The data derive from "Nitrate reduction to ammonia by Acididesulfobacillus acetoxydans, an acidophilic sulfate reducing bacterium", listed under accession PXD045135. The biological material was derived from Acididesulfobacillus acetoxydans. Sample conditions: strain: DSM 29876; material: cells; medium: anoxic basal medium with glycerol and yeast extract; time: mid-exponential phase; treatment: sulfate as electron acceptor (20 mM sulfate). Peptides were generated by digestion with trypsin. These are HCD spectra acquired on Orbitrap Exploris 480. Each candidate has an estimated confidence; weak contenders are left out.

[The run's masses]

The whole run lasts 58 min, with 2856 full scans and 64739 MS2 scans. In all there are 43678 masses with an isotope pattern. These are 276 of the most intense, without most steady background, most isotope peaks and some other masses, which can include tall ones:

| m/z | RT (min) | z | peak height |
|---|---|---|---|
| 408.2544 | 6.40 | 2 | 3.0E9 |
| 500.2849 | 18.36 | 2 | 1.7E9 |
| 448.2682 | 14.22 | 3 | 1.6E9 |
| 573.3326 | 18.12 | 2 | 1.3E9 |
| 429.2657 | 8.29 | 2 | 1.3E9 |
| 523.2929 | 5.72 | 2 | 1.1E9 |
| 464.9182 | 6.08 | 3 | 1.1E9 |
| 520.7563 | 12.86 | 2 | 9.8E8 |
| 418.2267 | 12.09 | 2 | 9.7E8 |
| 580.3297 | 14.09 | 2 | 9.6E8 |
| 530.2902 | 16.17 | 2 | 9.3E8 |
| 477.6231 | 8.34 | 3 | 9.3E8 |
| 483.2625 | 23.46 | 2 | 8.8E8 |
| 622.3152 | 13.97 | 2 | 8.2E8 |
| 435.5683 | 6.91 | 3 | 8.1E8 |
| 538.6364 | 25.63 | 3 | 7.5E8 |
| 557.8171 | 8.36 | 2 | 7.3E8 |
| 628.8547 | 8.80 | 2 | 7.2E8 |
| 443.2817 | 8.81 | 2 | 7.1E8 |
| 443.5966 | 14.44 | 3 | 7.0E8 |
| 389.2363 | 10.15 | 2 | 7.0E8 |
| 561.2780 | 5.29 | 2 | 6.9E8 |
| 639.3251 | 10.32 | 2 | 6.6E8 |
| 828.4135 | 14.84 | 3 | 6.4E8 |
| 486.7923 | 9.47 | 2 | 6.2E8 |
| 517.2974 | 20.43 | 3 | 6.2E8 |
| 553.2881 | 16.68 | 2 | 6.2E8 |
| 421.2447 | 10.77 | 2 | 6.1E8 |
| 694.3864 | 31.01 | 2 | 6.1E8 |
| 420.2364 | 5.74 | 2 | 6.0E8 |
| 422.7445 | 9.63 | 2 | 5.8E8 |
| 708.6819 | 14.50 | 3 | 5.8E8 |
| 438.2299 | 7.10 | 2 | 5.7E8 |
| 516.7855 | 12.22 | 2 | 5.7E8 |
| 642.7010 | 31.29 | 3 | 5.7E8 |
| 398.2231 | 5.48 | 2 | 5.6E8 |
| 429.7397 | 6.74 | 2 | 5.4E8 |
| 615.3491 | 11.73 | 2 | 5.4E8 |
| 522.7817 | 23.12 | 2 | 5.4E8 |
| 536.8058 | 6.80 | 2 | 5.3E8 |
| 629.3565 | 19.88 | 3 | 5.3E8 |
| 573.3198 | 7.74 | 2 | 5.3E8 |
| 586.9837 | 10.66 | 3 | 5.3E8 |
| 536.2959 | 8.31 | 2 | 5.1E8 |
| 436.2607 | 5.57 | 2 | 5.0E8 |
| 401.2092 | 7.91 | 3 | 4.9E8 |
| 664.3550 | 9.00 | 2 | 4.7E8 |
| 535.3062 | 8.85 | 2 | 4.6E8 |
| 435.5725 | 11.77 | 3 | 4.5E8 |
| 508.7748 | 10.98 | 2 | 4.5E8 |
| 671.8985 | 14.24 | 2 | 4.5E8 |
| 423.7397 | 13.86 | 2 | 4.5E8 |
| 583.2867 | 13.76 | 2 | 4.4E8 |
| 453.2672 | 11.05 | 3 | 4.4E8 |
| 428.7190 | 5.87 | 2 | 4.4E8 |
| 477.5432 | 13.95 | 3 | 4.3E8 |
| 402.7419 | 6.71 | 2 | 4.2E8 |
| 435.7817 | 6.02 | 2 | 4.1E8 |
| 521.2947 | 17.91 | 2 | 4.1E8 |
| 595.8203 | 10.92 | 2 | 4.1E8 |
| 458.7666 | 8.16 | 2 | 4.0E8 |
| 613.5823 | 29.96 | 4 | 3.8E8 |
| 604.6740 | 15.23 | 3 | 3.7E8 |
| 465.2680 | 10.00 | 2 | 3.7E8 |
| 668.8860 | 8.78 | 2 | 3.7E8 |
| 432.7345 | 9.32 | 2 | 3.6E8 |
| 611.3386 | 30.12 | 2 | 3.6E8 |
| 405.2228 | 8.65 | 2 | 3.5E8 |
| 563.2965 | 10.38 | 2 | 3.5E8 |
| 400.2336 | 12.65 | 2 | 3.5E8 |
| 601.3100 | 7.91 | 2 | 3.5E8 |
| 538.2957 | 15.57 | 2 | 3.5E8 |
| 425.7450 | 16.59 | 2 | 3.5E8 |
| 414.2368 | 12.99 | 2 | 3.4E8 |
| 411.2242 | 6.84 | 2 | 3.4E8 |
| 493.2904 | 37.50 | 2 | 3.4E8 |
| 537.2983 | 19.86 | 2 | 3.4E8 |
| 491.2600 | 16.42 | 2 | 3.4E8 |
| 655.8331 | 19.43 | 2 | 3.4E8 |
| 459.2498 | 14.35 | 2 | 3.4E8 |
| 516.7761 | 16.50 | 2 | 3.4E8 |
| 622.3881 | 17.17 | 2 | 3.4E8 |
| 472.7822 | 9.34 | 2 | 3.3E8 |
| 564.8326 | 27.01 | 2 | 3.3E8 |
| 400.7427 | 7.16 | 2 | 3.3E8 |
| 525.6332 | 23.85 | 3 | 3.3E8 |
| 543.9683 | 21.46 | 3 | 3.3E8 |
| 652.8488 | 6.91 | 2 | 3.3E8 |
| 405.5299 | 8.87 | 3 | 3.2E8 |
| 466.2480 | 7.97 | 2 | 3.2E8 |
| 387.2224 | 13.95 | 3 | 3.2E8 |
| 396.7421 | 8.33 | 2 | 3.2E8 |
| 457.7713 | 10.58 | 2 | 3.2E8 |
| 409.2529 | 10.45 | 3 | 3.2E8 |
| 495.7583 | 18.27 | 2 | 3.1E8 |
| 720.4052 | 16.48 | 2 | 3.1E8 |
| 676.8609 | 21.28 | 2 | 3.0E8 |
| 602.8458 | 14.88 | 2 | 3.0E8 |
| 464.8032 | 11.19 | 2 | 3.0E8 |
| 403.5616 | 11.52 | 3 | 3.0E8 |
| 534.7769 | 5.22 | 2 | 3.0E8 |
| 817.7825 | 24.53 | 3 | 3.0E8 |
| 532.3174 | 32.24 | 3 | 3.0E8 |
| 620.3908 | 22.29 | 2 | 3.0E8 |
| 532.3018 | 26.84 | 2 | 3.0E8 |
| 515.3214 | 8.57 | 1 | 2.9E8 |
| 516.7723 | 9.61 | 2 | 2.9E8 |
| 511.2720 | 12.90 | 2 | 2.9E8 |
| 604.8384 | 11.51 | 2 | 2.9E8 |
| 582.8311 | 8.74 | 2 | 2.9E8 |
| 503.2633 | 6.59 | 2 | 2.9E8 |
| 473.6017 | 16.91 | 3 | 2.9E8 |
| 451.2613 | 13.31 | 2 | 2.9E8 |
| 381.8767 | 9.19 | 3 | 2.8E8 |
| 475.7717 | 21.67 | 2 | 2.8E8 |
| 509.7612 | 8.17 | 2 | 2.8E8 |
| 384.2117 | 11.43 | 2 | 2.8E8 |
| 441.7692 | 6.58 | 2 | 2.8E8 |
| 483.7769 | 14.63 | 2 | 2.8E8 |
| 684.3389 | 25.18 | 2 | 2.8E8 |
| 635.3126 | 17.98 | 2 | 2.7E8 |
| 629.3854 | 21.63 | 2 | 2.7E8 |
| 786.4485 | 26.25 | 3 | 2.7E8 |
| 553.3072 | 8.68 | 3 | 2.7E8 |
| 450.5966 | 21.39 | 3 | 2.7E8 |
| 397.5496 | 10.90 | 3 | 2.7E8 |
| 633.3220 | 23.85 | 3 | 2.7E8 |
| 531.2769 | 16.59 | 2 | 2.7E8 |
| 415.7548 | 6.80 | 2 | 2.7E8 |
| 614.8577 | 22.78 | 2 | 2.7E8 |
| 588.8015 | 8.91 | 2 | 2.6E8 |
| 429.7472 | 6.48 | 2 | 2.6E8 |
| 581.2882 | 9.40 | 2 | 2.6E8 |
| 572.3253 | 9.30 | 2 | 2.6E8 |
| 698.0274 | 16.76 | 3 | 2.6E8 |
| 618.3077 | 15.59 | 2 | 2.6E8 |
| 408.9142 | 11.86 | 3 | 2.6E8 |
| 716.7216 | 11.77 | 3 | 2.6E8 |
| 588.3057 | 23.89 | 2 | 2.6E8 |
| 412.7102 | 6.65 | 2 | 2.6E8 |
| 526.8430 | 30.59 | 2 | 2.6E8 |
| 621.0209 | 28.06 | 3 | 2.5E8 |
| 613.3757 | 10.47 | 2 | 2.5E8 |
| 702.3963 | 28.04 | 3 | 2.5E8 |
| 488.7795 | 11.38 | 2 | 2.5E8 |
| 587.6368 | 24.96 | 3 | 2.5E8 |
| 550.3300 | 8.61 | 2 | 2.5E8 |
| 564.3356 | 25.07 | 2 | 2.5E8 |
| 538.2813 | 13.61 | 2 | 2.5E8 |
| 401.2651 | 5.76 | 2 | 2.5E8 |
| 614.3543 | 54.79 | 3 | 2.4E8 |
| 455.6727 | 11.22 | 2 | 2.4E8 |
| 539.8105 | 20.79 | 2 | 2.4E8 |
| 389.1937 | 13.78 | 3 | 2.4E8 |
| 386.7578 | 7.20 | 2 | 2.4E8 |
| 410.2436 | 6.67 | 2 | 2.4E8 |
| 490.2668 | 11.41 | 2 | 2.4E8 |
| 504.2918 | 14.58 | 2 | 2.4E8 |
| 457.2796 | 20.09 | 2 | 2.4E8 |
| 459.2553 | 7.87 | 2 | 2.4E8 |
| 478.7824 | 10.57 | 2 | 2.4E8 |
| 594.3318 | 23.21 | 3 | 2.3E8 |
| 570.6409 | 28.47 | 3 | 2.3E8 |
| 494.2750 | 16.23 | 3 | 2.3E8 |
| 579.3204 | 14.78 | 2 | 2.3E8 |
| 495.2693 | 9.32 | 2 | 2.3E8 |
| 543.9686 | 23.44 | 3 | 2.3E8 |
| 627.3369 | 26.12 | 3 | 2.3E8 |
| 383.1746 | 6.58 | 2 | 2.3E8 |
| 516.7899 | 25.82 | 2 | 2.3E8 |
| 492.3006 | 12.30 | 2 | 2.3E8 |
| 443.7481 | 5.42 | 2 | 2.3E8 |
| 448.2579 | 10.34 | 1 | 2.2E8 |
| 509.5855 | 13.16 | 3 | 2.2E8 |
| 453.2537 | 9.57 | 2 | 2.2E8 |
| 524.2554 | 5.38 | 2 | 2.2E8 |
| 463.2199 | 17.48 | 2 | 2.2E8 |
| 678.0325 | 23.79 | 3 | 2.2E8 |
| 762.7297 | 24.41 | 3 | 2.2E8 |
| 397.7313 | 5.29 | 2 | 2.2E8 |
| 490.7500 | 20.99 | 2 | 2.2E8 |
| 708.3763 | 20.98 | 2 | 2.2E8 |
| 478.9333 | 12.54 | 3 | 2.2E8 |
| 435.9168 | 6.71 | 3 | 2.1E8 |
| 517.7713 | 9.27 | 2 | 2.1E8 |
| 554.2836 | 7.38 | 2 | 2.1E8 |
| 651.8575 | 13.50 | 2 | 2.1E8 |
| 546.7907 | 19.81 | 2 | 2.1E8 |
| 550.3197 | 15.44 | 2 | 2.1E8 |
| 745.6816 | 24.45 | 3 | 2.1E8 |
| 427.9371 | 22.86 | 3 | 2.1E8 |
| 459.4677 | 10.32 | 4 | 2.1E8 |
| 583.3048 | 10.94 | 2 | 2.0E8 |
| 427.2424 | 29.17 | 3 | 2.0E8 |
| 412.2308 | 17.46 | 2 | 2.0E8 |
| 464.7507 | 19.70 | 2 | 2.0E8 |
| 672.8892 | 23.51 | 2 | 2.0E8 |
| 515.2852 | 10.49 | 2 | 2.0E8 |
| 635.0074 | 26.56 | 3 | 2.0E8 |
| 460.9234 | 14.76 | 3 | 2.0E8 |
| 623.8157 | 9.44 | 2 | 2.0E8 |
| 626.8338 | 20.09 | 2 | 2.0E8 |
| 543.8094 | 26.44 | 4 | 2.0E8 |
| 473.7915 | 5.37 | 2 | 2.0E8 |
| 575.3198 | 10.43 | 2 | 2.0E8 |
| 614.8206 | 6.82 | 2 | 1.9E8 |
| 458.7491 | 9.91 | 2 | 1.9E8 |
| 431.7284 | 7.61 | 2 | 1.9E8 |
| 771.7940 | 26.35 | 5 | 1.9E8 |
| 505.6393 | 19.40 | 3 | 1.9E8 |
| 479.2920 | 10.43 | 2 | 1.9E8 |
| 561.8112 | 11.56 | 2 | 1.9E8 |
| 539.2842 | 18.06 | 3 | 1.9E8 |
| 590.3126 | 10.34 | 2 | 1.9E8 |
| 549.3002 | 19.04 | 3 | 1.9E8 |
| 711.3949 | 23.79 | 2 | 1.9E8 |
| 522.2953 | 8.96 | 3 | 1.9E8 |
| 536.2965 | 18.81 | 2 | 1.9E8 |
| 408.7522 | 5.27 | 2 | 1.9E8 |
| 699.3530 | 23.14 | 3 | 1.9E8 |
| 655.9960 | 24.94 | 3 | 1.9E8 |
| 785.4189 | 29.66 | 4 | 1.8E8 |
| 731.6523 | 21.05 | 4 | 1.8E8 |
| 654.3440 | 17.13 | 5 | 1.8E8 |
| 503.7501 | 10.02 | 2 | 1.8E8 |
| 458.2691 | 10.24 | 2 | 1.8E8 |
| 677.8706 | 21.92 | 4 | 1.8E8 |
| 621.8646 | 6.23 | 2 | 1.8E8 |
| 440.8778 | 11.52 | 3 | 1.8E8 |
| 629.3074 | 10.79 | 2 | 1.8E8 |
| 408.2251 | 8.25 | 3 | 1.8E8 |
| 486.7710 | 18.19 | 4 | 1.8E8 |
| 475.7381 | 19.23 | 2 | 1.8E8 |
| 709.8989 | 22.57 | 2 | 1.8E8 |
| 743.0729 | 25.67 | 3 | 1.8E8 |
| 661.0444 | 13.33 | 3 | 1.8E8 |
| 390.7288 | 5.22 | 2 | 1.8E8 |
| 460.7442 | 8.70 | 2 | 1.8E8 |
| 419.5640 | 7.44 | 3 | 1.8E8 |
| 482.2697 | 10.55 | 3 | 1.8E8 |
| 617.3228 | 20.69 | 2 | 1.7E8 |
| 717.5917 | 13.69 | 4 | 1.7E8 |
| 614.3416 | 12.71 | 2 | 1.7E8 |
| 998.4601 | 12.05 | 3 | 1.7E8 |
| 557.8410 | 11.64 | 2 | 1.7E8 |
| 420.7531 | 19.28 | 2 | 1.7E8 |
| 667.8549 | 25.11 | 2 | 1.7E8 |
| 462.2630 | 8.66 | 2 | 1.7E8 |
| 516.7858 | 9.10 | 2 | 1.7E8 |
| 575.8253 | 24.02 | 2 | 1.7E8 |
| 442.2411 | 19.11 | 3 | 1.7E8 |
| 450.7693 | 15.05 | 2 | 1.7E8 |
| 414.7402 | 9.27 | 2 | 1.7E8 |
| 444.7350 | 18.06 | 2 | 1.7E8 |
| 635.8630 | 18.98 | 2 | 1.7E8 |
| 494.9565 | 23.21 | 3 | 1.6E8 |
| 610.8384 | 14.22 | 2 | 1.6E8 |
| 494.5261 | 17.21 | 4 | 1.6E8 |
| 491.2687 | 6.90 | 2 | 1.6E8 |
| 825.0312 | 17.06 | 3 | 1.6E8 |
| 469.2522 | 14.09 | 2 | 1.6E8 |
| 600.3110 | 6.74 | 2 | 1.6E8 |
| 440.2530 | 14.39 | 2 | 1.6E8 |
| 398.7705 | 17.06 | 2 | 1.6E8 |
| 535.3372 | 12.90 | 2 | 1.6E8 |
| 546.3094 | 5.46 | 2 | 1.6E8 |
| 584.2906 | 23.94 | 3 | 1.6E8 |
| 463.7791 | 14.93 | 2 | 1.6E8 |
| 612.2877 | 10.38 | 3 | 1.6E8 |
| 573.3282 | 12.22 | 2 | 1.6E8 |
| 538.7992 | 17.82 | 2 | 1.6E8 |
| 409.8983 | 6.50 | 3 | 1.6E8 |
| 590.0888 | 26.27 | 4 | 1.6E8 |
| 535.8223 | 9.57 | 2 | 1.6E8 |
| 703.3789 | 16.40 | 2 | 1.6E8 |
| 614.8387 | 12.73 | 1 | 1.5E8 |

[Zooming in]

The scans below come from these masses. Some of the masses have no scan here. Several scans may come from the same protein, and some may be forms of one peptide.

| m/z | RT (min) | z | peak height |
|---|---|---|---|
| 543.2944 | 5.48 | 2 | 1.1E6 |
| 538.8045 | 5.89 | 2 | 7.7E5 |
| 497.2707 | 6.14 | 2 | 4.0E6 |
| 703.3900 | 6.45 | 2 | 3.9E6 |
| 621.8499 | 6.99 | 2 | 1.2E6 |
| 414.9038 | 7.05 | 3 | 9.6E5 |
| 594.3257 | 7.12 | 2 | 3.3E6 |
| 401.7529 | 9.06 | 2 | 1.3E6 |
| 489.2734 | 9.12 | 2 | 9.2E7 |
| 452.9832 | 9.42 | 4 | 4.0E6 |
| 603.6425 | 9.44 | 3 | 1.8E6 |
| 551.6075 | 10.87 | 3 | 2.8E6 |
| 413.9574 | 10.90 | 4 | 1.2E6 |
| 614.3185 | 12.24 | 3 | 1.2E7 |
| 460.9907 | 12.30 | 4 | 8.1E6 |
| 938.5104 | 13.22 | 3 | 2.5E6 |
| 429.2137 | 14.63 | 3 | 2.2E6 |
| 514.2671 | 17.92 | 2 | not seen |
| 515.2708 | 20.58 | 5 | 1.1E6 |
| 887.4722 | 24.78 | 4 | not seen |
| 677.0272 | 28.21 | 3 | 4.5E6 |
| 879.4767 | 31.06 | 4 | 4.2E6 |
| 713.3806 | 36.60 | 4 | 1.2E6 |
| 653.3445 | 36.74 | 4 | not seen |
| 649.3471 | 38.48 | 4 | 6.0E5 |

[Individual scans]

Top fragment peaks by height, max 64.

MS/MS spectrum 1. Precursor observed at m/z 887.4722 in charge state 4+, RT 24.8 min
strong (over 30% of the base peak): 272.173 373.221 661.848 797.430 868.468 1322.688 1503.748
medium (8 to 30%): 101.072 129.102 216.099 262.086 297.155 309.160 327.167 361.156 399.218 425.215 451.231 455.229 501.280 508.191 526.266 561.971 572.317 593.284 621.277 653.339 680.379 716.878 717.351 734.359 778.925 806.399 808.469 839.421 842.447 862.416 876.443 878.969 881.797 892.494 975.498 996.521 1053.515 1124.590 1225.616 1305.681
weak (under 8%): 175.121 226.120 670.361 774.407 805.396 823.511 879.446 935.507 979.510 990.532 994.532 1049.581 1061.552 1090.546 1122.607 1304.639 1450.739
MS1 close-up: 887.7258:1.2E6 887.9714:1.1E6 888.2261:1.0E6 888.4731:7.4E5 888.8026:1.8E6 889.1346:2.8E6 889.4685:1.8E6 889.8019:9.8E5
Match: NM[Oxidation]VM[Oxidation]ILAAVKPQVQQVSQVQPTQQAPQAQPTR
Chance of being right: 0.99
Protein: Translation initiation factor IF-3 (infC, A0A8S0XAJ7)
Ions assigned:
* 175.121 = y1
* 373.221 = y3
* 501.280 = y4
* 572.317 = y5
* 797.430 = y7
* 399.218 = y7 2+
* 868.468 = y8
* 996.521 = y9
* 1124.590 = y10
* 1225.616 = y11
* 1322.688 = y12
* 661.848 = y12 2+
* 1450.739 = y13
* 262.086 = b2
* 361.156 = b3
* 508.191 = b4
* 621.277 = b5
* 734.359 = b6
* 805.396 = b7
* 876.443 = b8
* 975.498 = b9
* 842.447 = b15 2+
* 935.507 = b17 2+
* 979.510 = y9-NH3
* 653.339 = y12-NH3 2+
* 716.878 = y13-H2O 2+
* 297.155 = b3-CH4SO
* 670.361 = b6-CH4SO
* 990.532 = b18-H2O 2+
* 593.284 = a5
* 216.099 = int. SQ
* 226.120 = int. PQ
* 327.167 = int. QPT
* 425.215 = int. QQAP
* 455.229 = int. QPTQ
* 526.266 = int. PTQQA
* 680.379 = int. PQVQQV
* 101.072 = imm(Q)
* 806.399 = b7 M+1

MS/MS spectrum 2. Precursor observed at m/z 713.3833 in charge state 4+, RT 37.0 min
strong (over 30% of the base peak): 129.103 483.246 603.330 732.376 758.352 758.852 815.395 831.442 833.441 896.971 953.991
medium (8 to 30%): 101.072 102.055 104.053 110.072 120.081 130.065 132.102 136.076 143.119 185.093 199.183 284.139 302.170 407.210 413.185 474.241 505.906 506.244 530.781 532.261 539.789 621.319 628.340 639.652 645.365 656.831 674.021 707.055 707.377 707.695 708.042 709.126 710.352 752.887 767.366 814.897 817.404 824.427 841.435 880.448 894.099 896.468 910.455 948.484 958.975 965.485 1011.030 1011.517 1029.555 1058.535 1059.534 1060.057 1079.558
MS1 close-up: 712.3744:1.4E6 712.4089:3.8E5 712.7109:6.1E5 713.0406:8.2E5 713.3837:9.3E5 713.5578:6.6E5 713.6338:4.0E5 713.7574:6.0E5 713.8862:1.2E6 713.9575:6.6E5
Match: LLSEKDATAIRGFFDQNLVEPVTMR
Chance of being right: 0.90
Protein: Glutaredoxin-related protein (DEACI_1336, A0A8S0W7Q1)
Ions assigned:
* 407.210 = y3
* 603.330 = y5
* 302.170 = y5 2+
* 732.376 = y6
* 831.442 = y7
* 896.971 = b16 2+
* 953.991 = b17 2+
* 674.021 = b18 3+
* 1060.057 = b19 2+
* 707.055 = b19 3+
* 841.435 = b8-NH3
* 824.427 = b15-NH3 2+
* 199.183 = a2
* 709.126 = precursor-NH3 4+
* 101.072 = imm(Q)
* 102.055 = imm(E)
* 104.053 = imm(M)
* 120.081 = imm(F)

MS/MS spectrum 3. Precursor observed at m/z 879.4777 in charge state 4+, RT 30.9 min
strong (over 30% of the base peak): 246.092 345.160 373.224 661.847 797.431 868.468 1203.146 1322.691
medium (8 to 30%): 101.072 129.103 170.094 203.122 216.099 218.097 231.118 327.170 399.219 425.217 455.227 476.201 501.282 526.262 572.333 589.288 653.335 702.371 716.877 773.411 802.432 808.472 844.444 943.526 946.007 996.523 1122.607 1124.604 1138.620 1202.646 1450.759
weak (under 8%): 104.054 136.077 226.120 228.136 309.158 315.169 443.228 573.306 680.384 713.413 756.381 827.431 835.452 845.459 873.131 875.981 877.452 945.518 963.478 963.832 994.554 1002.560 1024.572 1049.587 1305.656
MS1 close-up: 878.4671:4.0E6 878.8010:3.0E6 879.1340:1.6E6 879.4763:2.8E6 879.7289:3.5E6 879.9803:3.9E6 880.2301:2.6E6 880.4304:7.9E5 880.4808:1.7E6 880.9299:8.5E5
Relative to scan 1, this peptide measures about 31.98 Da lighter. Recurring here: that scan's y4, y7, y7 2+, y8, y9, y12, y12 2+ and y13. Shifted by that mass: scan 1's b4 to 476.201, b5 to 589.288, b6 to 702.371, b7 to 773.411, b9 to 943.526.
Match: NMVMILAAVKPQVQQVSQVQPTQQAPQAQPTR
Chance of being right: 0.99
Protein: Translation initiation factor IF-3 (infC, A0A8S0XAJ7)
Ions assigned:
* 373.224 = y3
* 501.282 = y4
* 797.431 = y7
* 399.219 = y7 2+
* 868.468 = y8
* 996.523 = y9
* 1322.691 = y12
* 661.847 = y12 2+
* 1450.759 = y13
* 246.092 = b2
* 345.160 = b3
* 476.201 = b4
* 589.288 = b5
* 702.371 = b6
* 773.411 = b7
* 844.444 = b8
* 943.526 = b9
* 1305.656 = y12-NH3
* 653.335 = y12-NH3 2+
* 716.877 = y13-H2O 2+
* 756.381 = b7-NH3
* 827.431 = b8-NH3
* 1024.572 = b19-NH3 2+
* 218.097 = a2
* 203.122 = int. MV-CO
* 216.099 = int. SQ
* 226.120 = int. PQ
* 228.136 = int. QV
* 231.118 = int. MV
* 309.158 = int. QPT-H2O
* 315.169 = int. QVS
* 327.170 = int. QPT
* 425.217 = int. QQAP
* 443.228 = int. QQVS
* 455.227 = int. QPTQ
* 526.262 = int. PTQQA
* 101.072 = imm(Q)
* 104.054 = imm(M)

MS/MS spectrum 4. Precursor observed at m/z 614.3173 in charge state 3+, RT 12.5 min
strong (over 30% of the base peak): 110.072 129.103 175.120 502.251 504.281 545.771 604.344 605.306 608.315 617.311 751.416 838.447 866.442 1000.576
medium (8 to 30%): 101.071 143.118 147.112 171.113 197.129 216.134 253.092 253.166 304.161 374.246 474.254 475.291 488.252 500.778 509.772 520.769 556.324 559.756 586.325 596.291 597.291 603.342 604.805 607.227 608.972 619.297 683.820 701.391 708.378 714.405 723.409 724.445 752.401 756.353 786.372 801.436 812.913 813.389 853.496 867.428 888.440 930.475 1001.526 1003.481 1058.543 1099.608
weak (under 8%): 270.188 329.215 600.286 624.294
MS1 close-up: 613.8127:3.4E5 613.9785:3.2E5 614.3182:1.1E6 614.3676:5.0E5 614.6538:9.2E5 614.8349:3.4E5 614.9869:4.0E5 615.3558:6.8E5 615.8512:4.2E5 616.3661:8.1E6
Match: LRPNIEDHDFETKAR
Chance of being right: 0.99
Protein: Translation initiation factor IF-3 (infC, A0A8S0XAJ7)
Ions assigned:
* 175.120 = y1
* 374.246 = y3
* 475.291 = y4
* 604.344 = y5
* 751.416 = y6
* 866.442 = y7
* 1003.481 = y8
* 502.251 = y8 2+
* 559.756 = y9 2+
* 624.294 = y10 2+
* 786.372 = y13 2+
* 270.188 = b2
* 723.409 = b6
* 838.447 = b7
* 488.252 = b8 2+
* 545.771 = b9 2+
* 619.297 = b10 2+
* 683.820 = b11 2+
* 586.325 = y5-H2O
* 253.166 = b2-NH3
* 608.315 = precursor-H2O 3+
* 253.092 = int. DH
* 110.072 = imm(H)

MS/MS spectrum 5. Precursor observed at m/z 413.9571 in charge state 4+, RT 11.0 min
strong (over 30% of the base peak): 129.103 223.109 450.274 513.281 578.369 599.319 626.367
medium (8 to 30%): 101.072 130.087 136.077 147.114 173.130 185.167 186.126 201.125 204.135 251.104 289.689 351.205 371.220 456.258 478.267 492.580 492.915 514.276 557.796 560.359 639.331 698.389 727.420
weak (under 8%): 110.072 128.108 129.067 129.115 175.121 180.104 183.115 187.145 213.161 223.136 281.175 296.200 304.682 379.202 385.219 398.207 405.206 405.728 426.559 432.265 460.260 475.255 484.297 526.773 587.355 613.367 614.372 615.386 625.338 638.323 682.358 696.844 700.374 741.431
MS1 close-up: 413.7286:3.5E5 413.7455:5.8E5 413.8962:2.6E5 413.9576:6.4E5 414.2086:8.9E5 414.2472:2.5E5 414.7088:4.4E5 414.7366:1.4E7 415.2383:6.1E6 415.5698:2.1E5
Match: LM[Oxidation]DYGKYKYEQAK
Chance of being right: 0.90
Protein: Translation initiation factor IF-3 (infC, A0A8S0XAJ7)
Ions assigned:
* 147.114 = y1
* 475.255 = y4
* 638.323 = y5
* 557.796 = y9 2+
* 639.331 = y10 2+
* 426.559 = y10 3+
* 696.844 = y11 2+
* 129.103 = y1-H2O
* 130.087 = y1-NH3
* 201.125 = y2-NH3
* 101.072 = imm(Q)
* 136.077 = imm(Y)
Likely interfering peptide: SYKVFGK [z=2] - y2 204.135, b2 251.104, y3 351.205, b3 379.202, y4 450.274, b4 478.267, y5 578.369, b5 625.338, b6 682.358, y6 741.431

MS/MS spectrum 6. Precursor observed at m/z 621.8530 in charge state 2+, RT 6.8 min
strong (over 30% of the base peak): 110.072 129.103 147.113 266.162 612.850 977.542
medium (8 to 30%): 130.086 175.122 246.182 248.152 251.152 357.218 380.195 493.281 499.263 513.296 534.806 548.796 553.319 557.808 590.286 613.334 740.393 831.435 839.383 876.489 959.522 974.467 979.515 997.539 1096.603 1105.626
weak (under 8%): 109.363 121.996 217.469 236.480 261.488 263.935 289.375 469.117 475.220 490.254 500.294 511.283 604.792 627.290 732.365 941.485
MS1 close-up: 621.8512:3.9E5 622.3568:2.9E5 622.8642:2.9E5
Match: HKTMEIKEVK
Chance of being right: 0.99
Protein: Translation initiation factor IF-3 (infC, A0A8S0XAJ7)
Ions assigned:
* 147.113 = y1
* 246.182 = y2
* 876.489 = y7
* 977.542 = y8
* 1105.626 = y9
* 553.319 = y9 2+
* 266.162 = b2
* 627.290 = b5
* 499.263 = b8 2+
* 548.796 = b9 2+
* 129.103 = y1-H2O
* 130.086 = y1-NH3
* 357.218 = y3-H2O
* 959.522 = y8-H2O
* 248.152 = b2-H2O
* 979.515 = b8-H2O
* 490.254 = b8-H2O 2+
* 612.850 = precursor-H2O 2+
* 613.334 = precursor-NH3 2+
* 475.220 = int. TMEI
* 110.072 = imm(H)

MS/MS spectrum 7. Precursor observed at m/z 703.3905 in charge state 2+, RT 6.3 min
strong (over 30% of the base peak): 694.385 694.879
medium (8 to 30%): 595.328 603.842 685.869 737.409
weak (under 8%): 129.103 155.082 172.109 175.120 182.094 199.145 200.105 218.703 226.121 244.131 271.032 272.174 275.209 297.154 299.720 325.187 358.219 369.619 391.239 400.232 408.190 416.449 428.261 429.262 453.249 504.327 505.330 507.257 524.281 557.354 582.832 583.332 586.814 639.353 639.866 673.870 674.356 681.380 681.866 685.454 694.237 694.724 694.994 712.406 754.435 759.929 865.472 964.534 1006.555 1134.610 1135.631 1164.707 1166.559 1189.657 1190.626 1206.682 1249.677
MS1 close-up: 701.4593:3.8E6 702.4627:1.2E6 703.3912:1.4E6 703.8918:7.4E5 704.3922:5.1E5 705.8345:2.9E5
Match: QAPQVQPTRQPR
Chance of being right: 0.99
Protein: Translation initiation factor IF-3 (infC, A0A8S0XAJ7)
Ions assigned:
* 175.120 = y1
* 272.174 = y2
* 400.232 = y3
* 754.435 = y6
* 1206.682 = y10
* 603.842 = y10 2+
* 639.353 = y11 2+
* 200.105 = b2
* 297.154 = b3
* 524.281 = b5
* 1006.555 = b9
* 1134.610 = b10
* 737.409 = y6-NH3
* 865.472 = y7-NH3
* 964.534 = y8-NH3
* 1189.657 = y10-NH3
* 595.328 = y10-NH3 2+
* 182.094 = b2-H2O
* 408.190 = b4-NH3
* 507.257 = b5-NH3
* 172.109 = a2
* 694.385 = precursor-H2O 2+
* 694.879 = precursor-NH3 2+
* 226.121 = int. PQ
* 325.187 = int. PQV
* 453.249 = int. PQVQ

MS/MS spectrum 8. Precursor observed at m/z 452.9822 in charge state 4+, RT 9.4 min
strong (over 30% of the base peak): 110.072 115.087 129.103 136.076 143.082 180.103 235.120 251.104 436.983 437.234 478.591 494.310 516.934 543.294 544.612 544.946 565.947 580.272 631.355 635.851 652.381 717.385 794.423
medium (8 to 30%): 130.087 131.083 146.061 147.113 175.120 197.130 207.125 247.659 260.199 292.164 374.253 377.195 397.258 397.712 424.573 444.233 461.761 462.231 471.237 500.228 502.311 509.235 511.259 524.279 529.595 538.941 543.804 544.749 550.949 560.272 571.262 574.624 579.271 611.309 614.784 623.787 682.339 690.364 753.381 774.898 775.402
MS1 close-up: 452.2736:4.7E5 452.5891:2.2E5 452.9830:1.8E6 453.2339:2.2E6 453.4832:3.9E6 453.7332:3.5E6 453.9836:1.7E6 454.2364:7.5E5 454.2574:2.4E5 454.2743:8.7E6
Against scan 5, the neutral mass is about 156.10 Da heavier. Moved by the same mass, divided by the ion's charge: that scan's y4 to 631.355 (y5 here), y5 to 794.423 (y6 here), y9 2+ to 635.851 (y10 2+ here), y10 2+ to 717.385 (y11 2+ here), y10 3+ to 478.591 (y11 3+ here).
Match: LM[Oxidation]DYGKYKYEQAKR
Chance of being right: 0.99
Protein: Translation initiation factor IF-3 (infC, A0A8S0XAJ7)
Ions assigned:
* 175.120 = y1
* 374.253 = y3
* 502.311 = y4
* 631.355 = y5
* 794.423 = y6
* 397.712 = y6 2+
* 461.761 = y7 2+
* 543.294 = y8 2+
* 635.851 = y10 2+
* 717.385 = y11 2+
* 478.591 = y11 3+
* 774.898 = y12 2+
* 516.934 = y12 3+
* 565.947 = y13 3+
* 197.130 = b2-CH4SO
* 436.983 = precursor-CH4SO 4+
* 136.076 = imm(Y)
* 437.234 = precursor-CH4SO 4+ M+1
* 775.402 = y12 2+ M+1

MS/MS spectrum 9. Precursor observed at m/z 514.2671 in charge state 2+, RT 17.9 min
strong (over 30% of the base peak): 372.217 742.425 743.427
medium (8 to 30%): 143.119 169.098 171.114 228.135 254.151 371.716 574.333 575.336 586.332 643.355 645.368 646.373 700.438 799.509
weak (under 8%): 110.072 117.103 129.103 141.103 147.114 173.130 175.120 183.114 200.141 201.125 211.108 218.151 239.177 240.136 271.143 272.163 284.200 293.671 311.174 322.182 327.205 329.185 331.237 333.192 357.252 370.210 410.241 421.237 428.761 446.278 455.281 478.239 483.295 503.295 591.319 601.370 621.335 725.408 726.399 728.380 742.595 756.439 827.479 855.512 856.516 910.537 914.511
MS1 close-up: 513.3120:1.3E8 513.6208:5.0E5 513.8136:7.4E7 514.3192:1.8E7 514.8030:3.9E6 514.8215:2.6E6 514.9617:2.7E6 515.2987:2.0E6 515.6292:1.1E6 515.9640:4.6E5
Match: DALHLAMEK
Chance of being right: 0.90
Protein: Translation initiation factor IF-3 (infC, A0A8S0XAJ7)
Ions assigned:
* 147.114 = y1
* 478.239 = y4
* 591.319 = y5
* 728.380 = y6
* 421.237 = y7 2+
* 621.335 = b6
* 311.174 = b6 2+
* 129.103 = y1-H2O
* 272.163 = a3
* 110.072 = imm(H)
Likely interfering peptide: AVIPAAGLGTR [z=2] - b2 171.114, y1 175.120, b3 284.200, y3 333.192, y4 446.278, y5 503.295, y6 574.333, y8 742.425, y9 855.512

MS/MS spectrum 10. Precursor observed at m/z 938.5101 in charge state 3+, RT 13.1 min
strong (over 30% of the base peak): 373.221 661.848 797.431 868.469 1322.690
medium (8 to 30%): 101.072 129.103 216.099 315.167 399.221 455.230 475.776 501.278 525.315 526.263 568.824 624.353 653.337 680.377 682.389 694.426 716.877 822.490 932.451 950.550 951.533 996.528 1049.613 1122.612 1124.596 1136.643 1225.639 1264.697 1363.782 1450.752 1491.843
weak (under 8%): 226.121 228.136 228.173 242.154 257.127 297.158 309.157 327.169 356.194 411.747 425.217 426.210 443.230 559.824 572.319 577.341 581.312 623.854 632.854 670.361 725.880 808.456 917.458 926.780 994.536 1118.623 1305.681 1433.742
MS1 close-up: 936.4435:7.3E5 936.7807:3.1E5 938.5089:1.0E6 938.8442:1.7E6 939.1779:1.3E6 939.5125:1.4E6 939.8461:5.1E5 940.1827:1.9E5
Compared with scan 3, this peptide measures about 701.37 Da lighter. The peaks in common include scan 3's y4, y7, y7 2+, y8, y9, y12, y12 2+ and y13. Shifted by that mass: that scan's b9 to 242.154 (b3 here).
Match: AAVKPQVQQVSQVQPTQQAPQAQPTR
Chance of being right: 0.99
Protein: Translation initiation factor IF-3 (infC, A0A8S0XAJ7)
Ions assigned:
* 373.221 = y3
* 501.278 = y4
* 572.319 = y5
* 797.431 = y7
* 399.221 = y7 2+
* 868.469 = y8
* 996.528 = y9
* 1124.596 = y10
* 1225.639 = y11
* 1322.690 = y12
* 661.848 = y12 2+
* 1450.752 = y13
* 725.880 = y13 2+
* 242.154 = b3
* 694.426 = b7
* 822.490 = b8
* 411.747 = b8 2+
* 950.550 = b9
* 475.776 = b9 2+
* 1049.613 = b10
* 525.315 = b10 2+
* 1136.643 = b11
* 568.824 = b11 2+
* 1264.697 = b12
* 632.854 = b12 2+
* 1363.782 = b13
* 682.389 = b13 2+
* 1491.843 = b14
* 356.194 = y3-NH3
* 1305.681 = y12-NH3
* 653.337 = y12-NH3 2+
* 1433.742 = y13-NH3
* 716.877 = y13-H2O 2+
* 577.341 = b6-H2O
* 1118.623 = b11-H2O
* 559.824 = b11-H2O 2+
* 623.854 = b12-H2O 2+
* 624.353 = b12-NH3 2+
* 216.099 = int. SQ
* 226.121 = int. PQ
* 228.136 = int. QV
* 228.173 = int. VK
* 257.127 = int. QQ
* 297.158 = int. QAP
* 309.157 = int. QPT-H2O
* 315.167 = int. QVS
* 327.169 = int. QPT
* 425.217 = int. QQAP
* 443.230 = int. QQVS
* 455.230 = int. QPTQ
* 526.263 = int. PTQQA
* 581.312 = int. PQVQQ
* 680.377 = int. PQVQQV
* 101.072 = imm(Q)

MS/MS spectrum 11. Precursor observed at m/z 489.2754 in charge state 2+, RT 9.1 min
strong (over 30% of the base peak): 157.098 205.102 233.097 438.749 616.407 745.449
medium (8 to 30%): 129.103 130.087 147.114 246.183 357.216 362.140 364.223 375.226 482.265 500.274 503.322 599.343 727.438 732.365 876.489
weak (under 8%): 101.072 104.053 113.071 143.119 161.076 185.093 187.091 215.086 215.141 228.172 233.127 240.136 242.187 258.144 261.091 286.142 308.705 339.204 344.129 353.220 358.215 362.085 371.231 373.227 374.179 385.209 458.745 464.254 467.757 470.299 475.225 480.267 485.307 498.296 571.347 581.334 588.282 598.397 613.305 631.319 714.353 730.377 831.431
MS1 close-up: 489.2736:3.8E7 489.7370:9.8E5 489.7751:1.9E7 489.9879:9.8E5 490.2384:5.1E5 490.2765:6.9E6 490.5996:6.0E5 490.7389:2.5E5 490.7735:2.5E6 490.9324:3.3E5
Relative to scan 6, this peptide measures about 265.16 Da lighter. Shared peaks include scan 6's y1, y2 and y7. Moved by the same mass: that scan's b5 to 362.140 (b3 here).
Match: TMEIKEVK
Chance of being right: 0.99
Protein: Translation initiation factor IF-3 (infC, A0A8S0XAJ7)
Ions assigned:
* 147.114 = y1
* 246.183 = y2
* 375.226 = y3
* 503.322 = y4
* 616.407 = y5
* 308.705 = y5 2+
* 745.449 = y6
* 373.227 = y6 2+
* 876.489 = y7
* 438.749 = y7 2+
* 233.097 = b2
* 362.140 = b3
* 475.225 = b4
* 732.365 = b6
* 831.431 = b7
* 129.103 = y1-H2O
* 130.087 = y1-NH3
* 228.172 = y2-H2O
* 357.216 = y3-H2O
* 485.307 = y4-H2O
* 598.397 = y5-H2O
* 727.438 = y6-H2O
* 364.223 = y6-H2O 2+
* 215.086 = b2-H2O
* 344.129 = b3-H2O
* 714.353 = b6-H2O
* 205.102 = a2
* 480.267 = precursor-H2O 2+
* 240.136 = int. KE-H2O
* 242.187 = int. IK
* 258.144 = int. KE
* 261.091 = int. ME
* 353.220 = int. EIK-H2O
* 371.231 = int. EIK
* 374.179 = int. MEI
* 470.299 = int. IKEV
* 500.274 = int. EIKE
* 104.053 = imm(M)

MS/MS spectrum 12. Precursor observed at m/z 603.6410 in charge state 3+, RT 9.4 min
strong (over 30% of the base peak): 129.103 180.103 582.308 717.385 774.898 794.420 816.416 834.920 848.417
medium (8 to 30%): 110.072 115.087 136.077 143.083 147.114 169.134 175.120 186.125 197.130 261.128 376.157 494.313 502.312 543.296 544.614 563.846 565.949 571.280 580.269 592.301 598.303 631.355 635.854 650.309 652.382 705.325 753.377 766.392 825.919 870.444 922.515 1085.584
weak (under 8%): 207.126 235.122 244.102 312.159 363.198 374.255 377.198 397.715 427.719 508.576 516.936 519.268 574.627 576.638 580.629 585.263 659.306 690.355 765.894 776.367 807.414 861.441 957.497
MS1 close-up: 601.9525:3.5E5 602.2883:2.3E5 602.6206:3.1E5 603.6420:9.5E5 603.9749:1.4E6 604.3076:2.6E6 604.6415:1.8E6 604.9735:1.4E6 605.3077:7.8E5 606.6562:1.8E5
The same neutral mass as scan 8, in a different charge state and at about the same time. The peaks in common include that scan's y6, y6 2+, y8 2+, y10 2+, y11 2+, y12 2+, y12 3+ and y13 3+.
Match: LM[Oxidation]DYGKYKYEQAKR
Chance of being right: 0.99
Protein: Translation initiation factor IF-3 (infC, A0A8S0XAJ7)
Ions assigned:
* 175.120 = y1
* 374.255 = y3
* 502.312 = y4
* 631.355 = y5
* 794.420 = y6
* 397.715 = y6 2+
* 922.515 = y7
* 1085.584 = y8
* 543.296 = y8 2+
* 635.854 = y10 2+
* 717.385 = y11 2+
* 774.898 = y12 2+
* 516.936 = y12 3+
* 848.417 = y13 2+
* 565.949 = y13 3+
* 261.128 = b2
* 376.157 = b3
* 765.894 = y12-H2O 2+
* 766.392 = y12-NH3 2+
* 816.416 = y13-CH4SO 2+
* 197.130 = b2-CH4SO
* 312.159 = b3-CH4SO
* 582.308 = precursor-CH4SO 3+
* 136.077 = imm(Y)

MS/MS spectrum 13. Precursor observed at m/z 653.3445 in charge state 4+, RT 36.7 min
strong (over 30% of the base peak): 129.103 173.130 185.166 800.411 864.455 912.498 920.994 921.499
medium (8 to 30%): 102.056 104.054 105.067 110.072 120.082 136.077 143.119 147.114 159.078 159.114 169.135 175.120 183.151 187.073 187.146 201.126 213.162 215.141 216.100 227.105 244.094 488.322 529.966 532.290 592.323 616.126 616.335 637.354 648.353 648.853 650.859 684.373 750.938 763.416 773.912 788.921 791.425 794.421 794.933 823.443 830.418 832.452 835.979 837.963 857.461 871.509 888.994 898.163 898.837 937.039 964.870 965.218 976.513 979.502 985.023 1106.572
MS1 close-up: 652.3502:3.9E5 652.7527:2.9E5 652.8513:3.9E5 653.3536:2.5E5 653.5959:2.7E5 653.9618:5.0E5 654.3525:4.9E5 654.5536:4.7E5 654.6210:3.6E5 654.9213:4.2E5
Match: LVGEGGEQLGIMQVRDALHLAM[Oxidation]EK
Chance of being right: 0.75
Competing matches: LVGEGGEQLGIM[Oxidation]QVRDALHLAMEK, probability 0.15
These differ only in where the modification sits.
Protein: Translation initiation factor IF-3 (infC, A0A8S0XAJ7)
Ions assigned (first sequence):
* 147.114 = y1
* 857.461 = y7
* 864.455 = y15 2+
* 920.994 = y16 2+
* 985.023 = y17 2+
* 1106.572 = y20 2+
* 213.162 = b2
* 129.103 = y1-H2O
* 832.452 = y15-CH4SO 2+
* 888.994 = y16-CH4SO 2+
* 976.513 = y17-NH3 2+
* 185.166 = a2
* 244.094 = int. GEG
* 102.056 = imm(E)
* 104.054 = imm(M)
* 110.072 = imm(H)
* 921.499 = y16 2+ M+1

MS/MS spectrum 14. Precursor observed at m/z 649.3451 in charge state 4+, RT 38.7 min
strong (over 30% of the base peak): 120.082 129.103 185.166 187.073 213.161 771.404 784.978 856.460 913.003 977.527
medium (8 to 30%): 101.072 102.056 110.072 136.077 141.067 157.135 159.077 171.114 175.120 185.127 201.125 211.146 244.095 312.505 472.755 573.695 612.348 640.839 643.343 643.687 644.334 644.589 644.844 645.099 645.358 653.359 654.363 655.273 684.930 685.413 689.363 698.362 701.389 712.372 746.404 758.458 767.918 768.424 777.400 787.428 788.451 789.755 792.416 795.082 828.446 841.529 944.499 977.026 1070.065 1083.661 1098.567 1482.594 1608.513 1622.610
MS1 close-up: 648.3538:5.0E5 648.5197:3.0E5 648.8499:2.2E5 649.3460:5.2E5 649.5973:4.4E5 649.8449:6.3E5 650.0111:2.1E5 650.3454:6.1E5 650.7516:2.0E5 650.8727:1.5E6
Match: LVGEGGEQLGIMQVRDALHLAMEK
Chance of being right: 0.90
Protein: Translation initiation factor IF-3 (infC, A0A8S0XAJ7)
Ions assigned:
* 771.404 = y13 2+
* 856.460 = y15 2+
* 913.003 = y16 2+
* 977.026 = y17 2+
* 1070.065 = y19 2+
* 1098.567 = y20 2+
* 213.161 = b2
* 129.103 = y1-H2O
* 185.166 = a2
* 644.844 = precursor-H2O 4+
* 244.095 = int. GEG
* 101.072 = imm(Q)
* 102.056 = imm(E)
* 110.072 = imm(H)
* 645.099 = precursor-H2O 4+ M+1
* 977.527 = y17 2+ M+1

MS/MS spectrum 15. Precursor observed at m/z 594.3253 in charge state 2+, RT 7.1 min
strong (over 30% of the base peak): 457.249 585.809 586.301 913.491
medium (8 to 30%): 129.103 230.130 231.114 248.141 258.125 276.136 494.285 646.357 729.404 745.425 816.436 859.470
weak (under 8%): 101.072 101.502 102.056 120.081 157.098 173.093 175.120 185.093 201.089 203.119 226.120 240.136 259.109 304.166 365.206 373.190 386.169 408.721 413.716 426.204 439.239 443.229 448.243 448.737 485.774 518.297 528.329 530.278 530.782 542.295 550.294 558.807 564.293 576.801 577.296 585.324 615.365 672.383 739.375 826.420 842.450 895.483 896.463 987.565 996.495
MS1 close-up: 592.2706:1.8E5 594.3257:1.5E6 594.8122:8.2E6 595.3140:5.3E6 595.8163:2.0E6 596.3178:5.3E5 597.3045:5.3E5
Match: AEKNVQTLER
Chance of being right: 0.99
Protein: Glycerol operon regulatory protein (DEACI_0108, A0A8S0Y1H7)
Ions assigned:
* 175.120 = y1
* 304.166 = y2
* 518.297 = y4
* 646.357 = y5
* 745.425 = y6
* 859.470 = y7
* 987.565 = y8
* 494.285 = y8 2+
* 558.807 = y9 2+
* 201.089 = b2
* 443.229 = b4
* 542.295 = b5
* 842.450 = y7-NH3
* 485.774 = y8-NH3 2+
* 550.294 = y9-NH3 2+
* 426.204 = b4-NH3
* 173.093 = a2
* 585.324 = precursor-H2O 2+
* 585.809 = precursor-NH3 2+
* 101.072 = imm(Q)
* 102.056 = imm(E)
Likely interfering peptide: QFPSGGSPQKR [z=2] - b2 276.136, b3 373.190, y4 528.329, y5 615.365, y6 672.383, y7 729.404, y8 816.436, y9 913.491

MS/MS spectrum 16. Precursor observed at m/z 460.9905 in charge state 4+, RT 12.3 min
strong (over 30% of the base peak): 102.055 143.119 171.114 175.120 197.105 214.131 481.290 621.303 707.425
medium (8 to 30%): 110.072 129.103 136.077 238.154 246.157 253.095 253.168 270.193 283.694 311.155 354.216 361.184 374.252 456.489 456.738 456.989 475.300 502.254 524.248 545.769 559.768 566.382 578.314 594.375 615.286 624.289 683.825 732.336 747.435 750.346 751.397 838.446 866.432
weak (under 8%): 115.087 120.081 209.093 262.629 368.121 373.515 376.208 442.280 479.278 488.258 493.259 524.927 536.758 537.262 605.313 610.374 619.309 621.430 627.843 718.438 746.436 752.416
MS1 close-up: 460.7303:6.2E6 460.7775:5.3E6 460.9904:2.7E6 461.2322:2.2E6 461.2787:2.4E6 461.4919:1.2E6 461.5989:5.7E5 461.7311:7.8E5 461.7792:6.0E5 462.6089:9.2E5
Same neutral mass as scan 4, in a different charge state and at about the same time. Recurring here: that scan's b10 2+, b11 2+, y1, y3, y4, y8 2+, y9 2+ and y10 2+.
Match: LRPNIEDHDFETKAR
Chance of being right: 0.99
Protein: Translation initiation factor IF-3 (infC, A0A8S0XAJ7)
Ions assigned:
* 175.120 = y1
* 246.157 = y2
* 374.252 = y3
* 475.300 = y4
* 238.154 = y4 2+
* 376.208 = y6 2+
* 502.254 = y8 2+
* 559.768 = y9 2+
* 373.515 = y9 3+
* 624.289 = y10 2+
* 270.193 = b2
* 481.290 = b4
* 594.375 = b5
* 838.446 = b7
* 488.258 = b8 2+
* 545.769 = b9 2+
* 619.309 = b10 2+
* 683.825 = b11 2+
* 615.286 = y10-H2O 2+
* 253.168 = b2-NH3
* 537.262 = b9-NH3 2+
* 566.382 = a5
* 456.489 = precursor-H2O 4+
* 456.738 = precursor-NH3 4+
* 368.121 = int. DHD
* 102.055 = imm(E)
* 110.072 = imm(H)
* 120.081 = imm(F)
* 456.989 = precursor-NH3 4+ M+1
Likely interfering peptide: GLEPYADR [z=2] - b2 171.114, y3 361.184, y4 524.248, y5 621.303, y6 750.346

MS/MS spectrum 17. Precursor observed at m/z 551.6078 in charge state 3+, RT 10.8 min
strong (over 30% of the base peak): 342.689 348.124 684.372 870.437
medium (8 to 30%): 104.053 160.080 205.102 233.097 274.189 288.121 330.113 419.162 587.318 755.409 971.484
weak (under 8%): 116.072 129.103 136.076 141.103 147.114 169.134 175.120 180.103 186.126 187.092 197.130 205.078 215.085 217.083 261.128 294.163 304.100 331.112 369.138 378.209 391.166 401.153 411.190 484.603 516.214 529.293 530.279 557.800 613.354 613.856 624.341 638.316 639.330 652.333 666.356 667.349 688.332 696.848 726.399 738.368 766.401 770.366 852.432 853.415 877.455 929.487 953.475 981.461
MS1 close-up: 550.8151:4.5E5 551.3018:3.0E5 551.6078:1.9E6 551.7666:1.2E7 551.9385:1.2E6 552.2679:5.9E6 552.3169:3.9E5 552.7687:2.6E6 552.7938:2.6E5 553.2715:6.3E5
Same neutral mass as scan 5, at another charge and at about the same time. Shared peaks include that scan's y1, y5, y9 2+, y10 2+ and y11 2+.
Match: LM[Oxidation]DYGKYKYEQAK
Chance of being right: 0.90
Protein: Translation initiation factor IF-3 (infC, A0A8S0XAJ7)
Ions assigned:
* 147.114 = y1
* 638.316 = y5
* 766.401 = y6
* 929.487 = y7
* 529.293 = y8 2+
* 557.800 = y9 2+
* 639.330 = y10 2+
* 696.848 = y11 2+
* 770.366 = y12 2+
* 261.128 = b2
* 129.103 = y1-H2O
* 688.332 = y11-NH3 2+
* 738.368 = y12-CH4SO 2+
* 197.130 = b2-CH4SO
* 530.279 = precursor-CH4SO 3+
* 104.053 = imm(M)
* 136.076 = imm(Y)
Likely interfering peptide: MTDAPPTDVR [z=2] - y1 175.120, b2 233.097, y2 274.189, b3 348.124, b4 419.162, b5 516.214, y5 587.318, y6 684.372, y7 755.409, y8 870.437, y9 971.484

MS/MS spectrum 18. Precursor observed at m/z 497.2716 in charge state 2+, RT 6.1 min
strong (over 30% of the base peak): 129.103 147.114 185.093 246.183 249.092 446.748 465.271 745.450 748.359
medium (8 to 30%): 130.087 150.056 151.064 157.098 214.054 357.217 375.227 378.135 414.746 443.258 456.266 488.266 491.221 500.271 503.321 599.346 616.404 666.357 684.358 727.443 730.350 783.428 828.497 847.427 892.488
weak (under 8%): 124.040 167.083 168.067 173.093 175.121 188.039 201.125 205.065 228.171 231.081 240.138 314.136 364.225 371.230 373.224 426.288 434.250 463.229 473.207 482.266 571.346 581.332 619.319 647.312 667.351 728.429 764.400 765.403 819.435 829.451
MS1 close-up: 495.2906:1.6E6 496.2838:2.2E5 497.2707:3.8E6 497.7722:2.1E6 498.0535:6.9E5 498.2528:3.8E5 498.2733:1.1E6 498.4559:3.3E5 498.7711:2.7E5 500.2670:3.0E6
Against scan 11, the neutral mass is about 15.99 Da heavier. Shared peaks include scan 11's y1, y2, y3, y4, y5, y6 and y6 2+. Shifted by that mass: scan 11's b2 to 249.092, b3 to 378.135, b4 to 491.221, b6 to 748.359, b7 to 847.427.
Match: TM[Oxidation]EIKEVK
Chance of being right: 0.99
Protein: Translation initiation factor IF-3 (infC, A0A8S0XAJ7)
Ions assigned:
* 147.114 = y1
* 246.183 = y2
* 375.227 = y3
* 503.321 = y4
* 616.404 = y5
* 745.450 = y6
* 373.224 = y6 2+
* 892.488 = y7
* 446.748 = y7 2+
* 249.092 = b2
* 378.135 = b3
* 491.221 = b4
* 619.319 = b5
* 748.359 = b6
* 847.427 = b7
* 129.103 = y1-H2O
* 130.087 = y1-NH3
* 228.171 = y2-H2O
* 357.217 = y3-H2O
* 727.443 = y6-H2O
* 728.429 = y6-NH3
* 364.225 = y6-H2O 2+
* 414.746 = y7-CH4SO 2+
* 185.093 = b2-CH4SO
* 231.081 = b2-H2O
* 314.136 = b3-CH4SO
* 473.207 = b4-H2O
* 684.358 = b6-CH4SO
* 730.350 = b6-H2O
* 783.428 = b7-CH4SO
* 819.435 = a7
* 465.271 = precursor-CH4SO 2+
* 488.266 = precursor-H2O 2+
* 371.230 = int. EIK
* 500.271 = int. EIKE

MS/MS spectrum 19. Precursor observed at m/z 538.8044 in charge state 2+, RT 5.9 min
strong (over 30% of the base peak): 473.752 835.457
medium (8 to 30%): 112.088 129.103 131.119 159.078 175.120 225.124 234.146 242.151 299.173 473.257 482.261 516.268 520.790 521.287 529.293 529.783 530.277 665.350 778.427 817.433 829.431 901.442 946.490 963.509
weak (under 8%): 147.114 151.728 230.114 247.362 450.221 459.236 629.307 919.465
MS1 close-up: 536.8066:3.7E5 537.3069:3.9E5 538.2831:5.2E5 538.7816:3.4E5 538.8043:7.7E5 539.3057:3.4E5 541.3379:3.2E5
Match: IQGISKSESK
Chance of being right: 0.99
Protein: ATPase (DEACI_0203, A0A8S0XUM4)
Ions assigned:
* 147.114 = y1
* 234.146 = y2
* 450.221 = y4
* 665.350 = y6
* 778.427 = y7
* 835.457 = y8
* 963.509 = y9
* 482.261 = y9 2+
* 242.151 = b2
* 299.173 = b3
* 129.103 = y1-H2O
* 946.490 = y9-NH3
* 473.257 = y9-H2O 2+
* 473.752 = y9-NH3 2+
* 225.124 = b2-NH3

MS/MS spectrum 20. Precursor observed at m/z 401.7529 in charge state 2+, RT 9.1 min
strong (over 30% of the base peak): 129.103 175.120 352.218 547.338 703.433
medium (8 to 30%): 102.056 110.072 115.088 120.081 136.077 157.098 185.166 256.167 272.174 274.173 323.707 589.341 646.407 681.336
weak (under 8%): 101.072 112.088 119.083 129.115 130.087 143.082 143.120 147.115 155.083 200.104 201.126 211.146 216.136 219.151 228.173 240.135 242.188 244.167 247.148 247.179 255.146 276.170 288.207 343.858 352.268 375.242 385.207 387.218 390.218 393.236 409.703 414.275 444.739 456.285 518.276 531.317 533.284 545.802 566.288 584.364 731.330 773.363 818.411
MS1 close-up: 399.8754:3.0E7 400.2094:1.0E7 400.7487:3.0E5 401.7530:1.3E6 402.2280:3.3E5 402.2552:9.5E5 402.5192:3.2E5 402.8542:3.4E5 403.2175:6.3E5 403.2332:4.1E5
Match: VGVRMLK
Chance of being right: 0.30
Competing matches: another sequence or form, probability 0.70
Protein: Probable membrane transporter protein (DEACI_0570, A0A8S0WVX7), if the peptide is right
Ions assigned:
* 147.115 = y1
* 547.338 = y4
* 274.173 = y4 2+
* 646.407 = y5
* 323.707 = y5 2+
* 703.433 = y6
* 352.218 = y6 2+
* 157.098 = b2
* 256.167 = b3
* 130.087 = y1-NH3
* 242.188 = y2-H2O
* 129.103 = a2
* 228.173 = a3
* 393.236 = precursor-NH3 2+
* 387.218 = int. VRM
* 112.088 = imm(R-NH3)
* 129.115 = imm(R)

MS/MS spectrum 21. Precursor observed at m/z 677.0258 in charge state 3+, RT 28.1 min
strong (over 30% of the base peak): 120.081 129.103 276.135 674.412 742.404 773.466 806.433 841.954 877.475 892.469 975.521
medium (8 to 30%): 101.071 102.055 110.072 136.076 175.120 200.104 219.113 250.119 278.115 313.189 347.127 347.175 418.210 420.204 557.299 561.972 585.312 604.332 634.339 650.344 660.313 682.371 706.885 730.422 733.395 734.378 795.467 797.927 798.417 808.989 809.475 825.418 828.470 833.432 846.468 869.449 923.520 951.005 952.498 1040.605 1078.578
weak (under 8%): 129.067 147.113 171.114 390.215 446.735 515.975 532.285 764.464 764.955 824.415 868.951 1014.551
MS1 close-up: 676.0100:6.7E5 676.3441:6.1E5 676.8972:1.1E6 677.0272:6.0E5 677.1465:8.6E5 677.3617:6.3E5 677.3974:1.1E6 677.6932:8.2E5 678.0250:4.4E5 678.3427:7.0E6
Match: GAFAAQALWQKWRENPR
Chance of being right: 0.99
Protein: 1-acylglycerophosphocholine O-acyltransferase (DEACI_0621, A0A8S0XB35)
Ions assigned:
* 175.120 = y1
* 557.299 = y8 2+
* 650.344 = y9 2+
* 706.885 = y10 2+
* 742.404 = y11 2+
* 806.433 = y12 2+
* 841.954 = y13 2+
* 877.475 = y14 2+
* 585.312 = y14 3+
* 951.005 = y15 2+
* 634.339 = y15 3+
* 129.067 = b2
* 276.135 = b3
* 347.175 = b4
* 418.210 = b5
* 733.395 = y11-H2O 2+
* 797.927 = y12-NH3 2+
* 833.432 = y13-NH3 2+
* 868.951 = y14-NH3 2+
* 101.071 = a2
* 390.215 = a5
* 200.104 = int. AQ
* 219.113 = int. AF
* 313.189 = int. QAL
* 102.055 = imm(E)
* 120.081 = imm(F)
* 869.449 = y14-NH3 2+ M+1

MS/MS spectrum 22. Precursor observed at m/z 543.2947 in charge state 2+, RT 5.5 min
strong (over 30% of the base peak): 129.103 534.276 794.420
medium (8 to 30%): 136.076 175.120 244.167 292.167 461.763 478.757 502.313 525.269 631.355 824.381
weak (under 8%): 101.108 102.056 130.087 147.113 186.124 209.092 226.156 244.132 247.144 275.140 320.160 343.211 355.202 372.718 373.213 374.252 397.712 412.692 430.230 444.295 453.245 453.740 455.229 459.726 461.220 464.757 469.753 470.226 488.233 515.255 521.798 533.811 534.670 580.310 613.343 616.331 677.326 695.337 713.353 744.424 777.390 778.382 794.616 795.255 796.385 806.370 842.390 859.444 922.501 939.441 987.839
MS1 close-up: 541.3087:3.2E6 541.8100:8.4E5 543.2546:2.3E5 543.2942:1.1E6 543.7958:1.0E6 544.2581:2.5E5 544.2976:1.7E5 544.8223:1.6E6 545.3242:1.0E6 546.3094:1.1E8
Against scan 8, this peptide measures about 723.32 Da lighter. Shared peaks include that scan's y1, y3, y4, y5, y6, y6 2+ and y7 2+.
Match: YKYEQAKR
Chance of being right: 0.99
Protein: Translation initiation factor IF-3 (infC, A0A8S0XAJ7)
Ions assigned:
* 175.120 = y1
* 374.252 = y3
* 502.313 = y4
* 631.355 = y5
* 794.420 = y6
* 397.712 = y6 2+
* 461.763 = y7 2+
* 292.167 = b2
* 455.229 = b3
* 613.343 = y5-H2O
* 777.390 = y6-NH3
* 453.245 = y7-NH3 2+
* 275.140 = b2-NH3
* 101.108 = imm(K)
* 102.056 = imm(E)
* 136.076 = imm(Y)

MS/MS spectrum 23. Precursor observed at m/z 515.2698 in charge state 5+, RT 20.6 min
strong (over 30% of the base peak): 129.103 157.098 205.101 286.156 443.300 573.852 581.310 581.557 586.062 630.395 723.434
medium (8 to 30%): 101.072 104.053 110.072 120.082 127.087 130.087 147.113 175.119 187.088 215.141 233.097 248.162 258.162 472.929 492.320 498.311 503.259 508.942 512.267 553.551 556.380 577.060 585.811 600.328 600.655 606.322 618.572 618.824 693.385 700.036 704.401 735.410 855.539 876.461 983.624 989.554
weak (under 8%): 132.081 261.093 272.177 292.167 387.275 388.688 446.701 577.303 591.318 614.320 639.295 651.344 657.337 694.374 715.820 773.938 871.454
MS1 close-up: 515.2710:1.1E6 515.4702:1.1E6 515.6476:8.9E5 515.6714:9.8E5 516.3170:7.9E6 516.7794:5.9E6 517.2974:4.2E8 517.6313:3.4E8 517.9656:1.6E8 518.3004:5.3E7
Match: TMEIKEVKLRPNIEDHDFETK
Chance of being right: 0.90
Protein: Translation initiation factor IF-3 (infC, A0A8S0XAJ7)
Ions assigned:
* 147.113 = y1
* 248.162 = y2
* 639.295 = y5
* 388.688 = y6 2+
* 871.454 = y14 2+
* 581.310 = y14 3+
* 614.320 = y15 3+
* 657.337 = y16 3+
* 700.036 = y17 3+
* 233.097 = b2
* 129.103 = y1-H2O
* 130.087 = y1-NH3
* 205.101 = a2
* 104.053 = imm(M)
* 110.072 = imm(H)
* 120.082 = imm(F)
Likely interfering peptide: VWIYKGEILPAKK [z=3] - b2 286.156, y4 443.300, y5 556.380, y8 855.539, b7 876.461, y9 983.624, b8 989.554

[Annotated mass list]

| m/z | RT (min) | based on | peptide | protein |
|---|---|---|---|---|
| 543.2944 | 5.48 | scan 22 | YKYEQAKR | infC |
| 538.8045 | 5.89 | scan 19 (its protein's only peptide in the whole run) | IQGISKSESK | ATPase (A0A8S0XUM4) (rests on one peptide) |
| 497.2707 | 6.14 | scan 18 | TM[Oxidation]EIKEVK | infC |
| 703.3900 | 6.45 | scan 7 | QAPQVQPTRQPR | infC |
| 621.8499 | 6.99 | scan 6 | HKTMEIKEVK | infC |
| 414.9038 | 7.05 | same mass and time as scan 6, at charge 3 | HKTMEIKEVK | infC |
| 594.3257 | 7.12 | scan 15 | AEKNVQTLER | Glycerol operon regulatory protein (A0A8S0Y1H7) |
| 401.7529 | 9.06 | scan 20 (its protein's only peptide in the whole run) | VGVRMLK (only a guess) | Probable membrane transporter protein (A0A8S0WVX7), if the peptide is right (rests on one peptide) |
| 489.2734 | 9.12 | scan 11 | TMEIKEVK | infC |
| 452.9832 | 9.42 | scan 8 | LM[Oxidation]DYGKYKYEQAKR | infC |
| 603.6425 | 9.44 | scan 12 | LM[Oxidation]DYGKYKYEQAKR | infC |
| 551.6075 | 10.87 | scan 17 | LM[Oxidation]DYGKYKYEQAK | infC |
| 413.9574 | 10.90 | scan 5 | LM[Oxidation]DYGKYKYEQAK | infC |
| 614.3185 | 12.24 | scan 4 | LRPNIEDHDFETKAR | infC |
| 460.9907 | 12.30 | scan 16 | LRPNIEDHDFETKAR | infC |
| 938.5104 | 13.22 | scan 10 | AAVKPQVQQVSQVQPTQQAPQAQPTR | infC |
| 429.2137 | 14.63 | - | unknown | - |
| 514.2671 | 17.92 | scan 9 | DALHLAMEK | infC |
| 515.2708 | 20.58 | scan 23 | TMEIKEVKLRPNIEDHDFETK | infC |
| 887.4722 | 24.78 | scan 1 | NM[Oxidation]VM[Oxidation]ILAAVKPQVQQVSQVQPTQQAPQAQPTR | infC |
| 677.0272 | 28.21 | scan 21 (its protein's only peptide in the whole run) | GAFAAQALWQKWRENPR | 1-acylglycerophosphocholine O-acyltransferase (A0A8S0XB35) (rests on one peptide) |
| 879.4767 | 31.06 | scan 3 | NMVMILAAVKPQVQQVSQVQPTQQAPQAQPTR | infC |
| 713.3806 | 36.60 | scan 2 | LLSEKDATAIRGFFDQNLVEPVTMR | Glutaredoxin-related protein (A0A8S0W7Q1) |
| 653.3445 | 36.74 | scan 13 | LVGEGGEQLGIMQVRDALHLAM[Oxidation]EK (site uncertain) | infC |
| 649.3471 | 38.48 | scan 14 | LVGEGGEQLGIMQVRDALHLAMEK | infC |

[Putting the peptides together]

- Scans 1, 3, 4, 5, 6, 7, 8, 9, 10, 11, 12, 13, 14, 16, 17, 18, 22 and 23: 12 peptides of Translation initiation factor IF-3 (infC, A0A8S0XAJ7). These scans cover residues 3-26, 44-57, 65-89 and 145-188 of its 188 residues.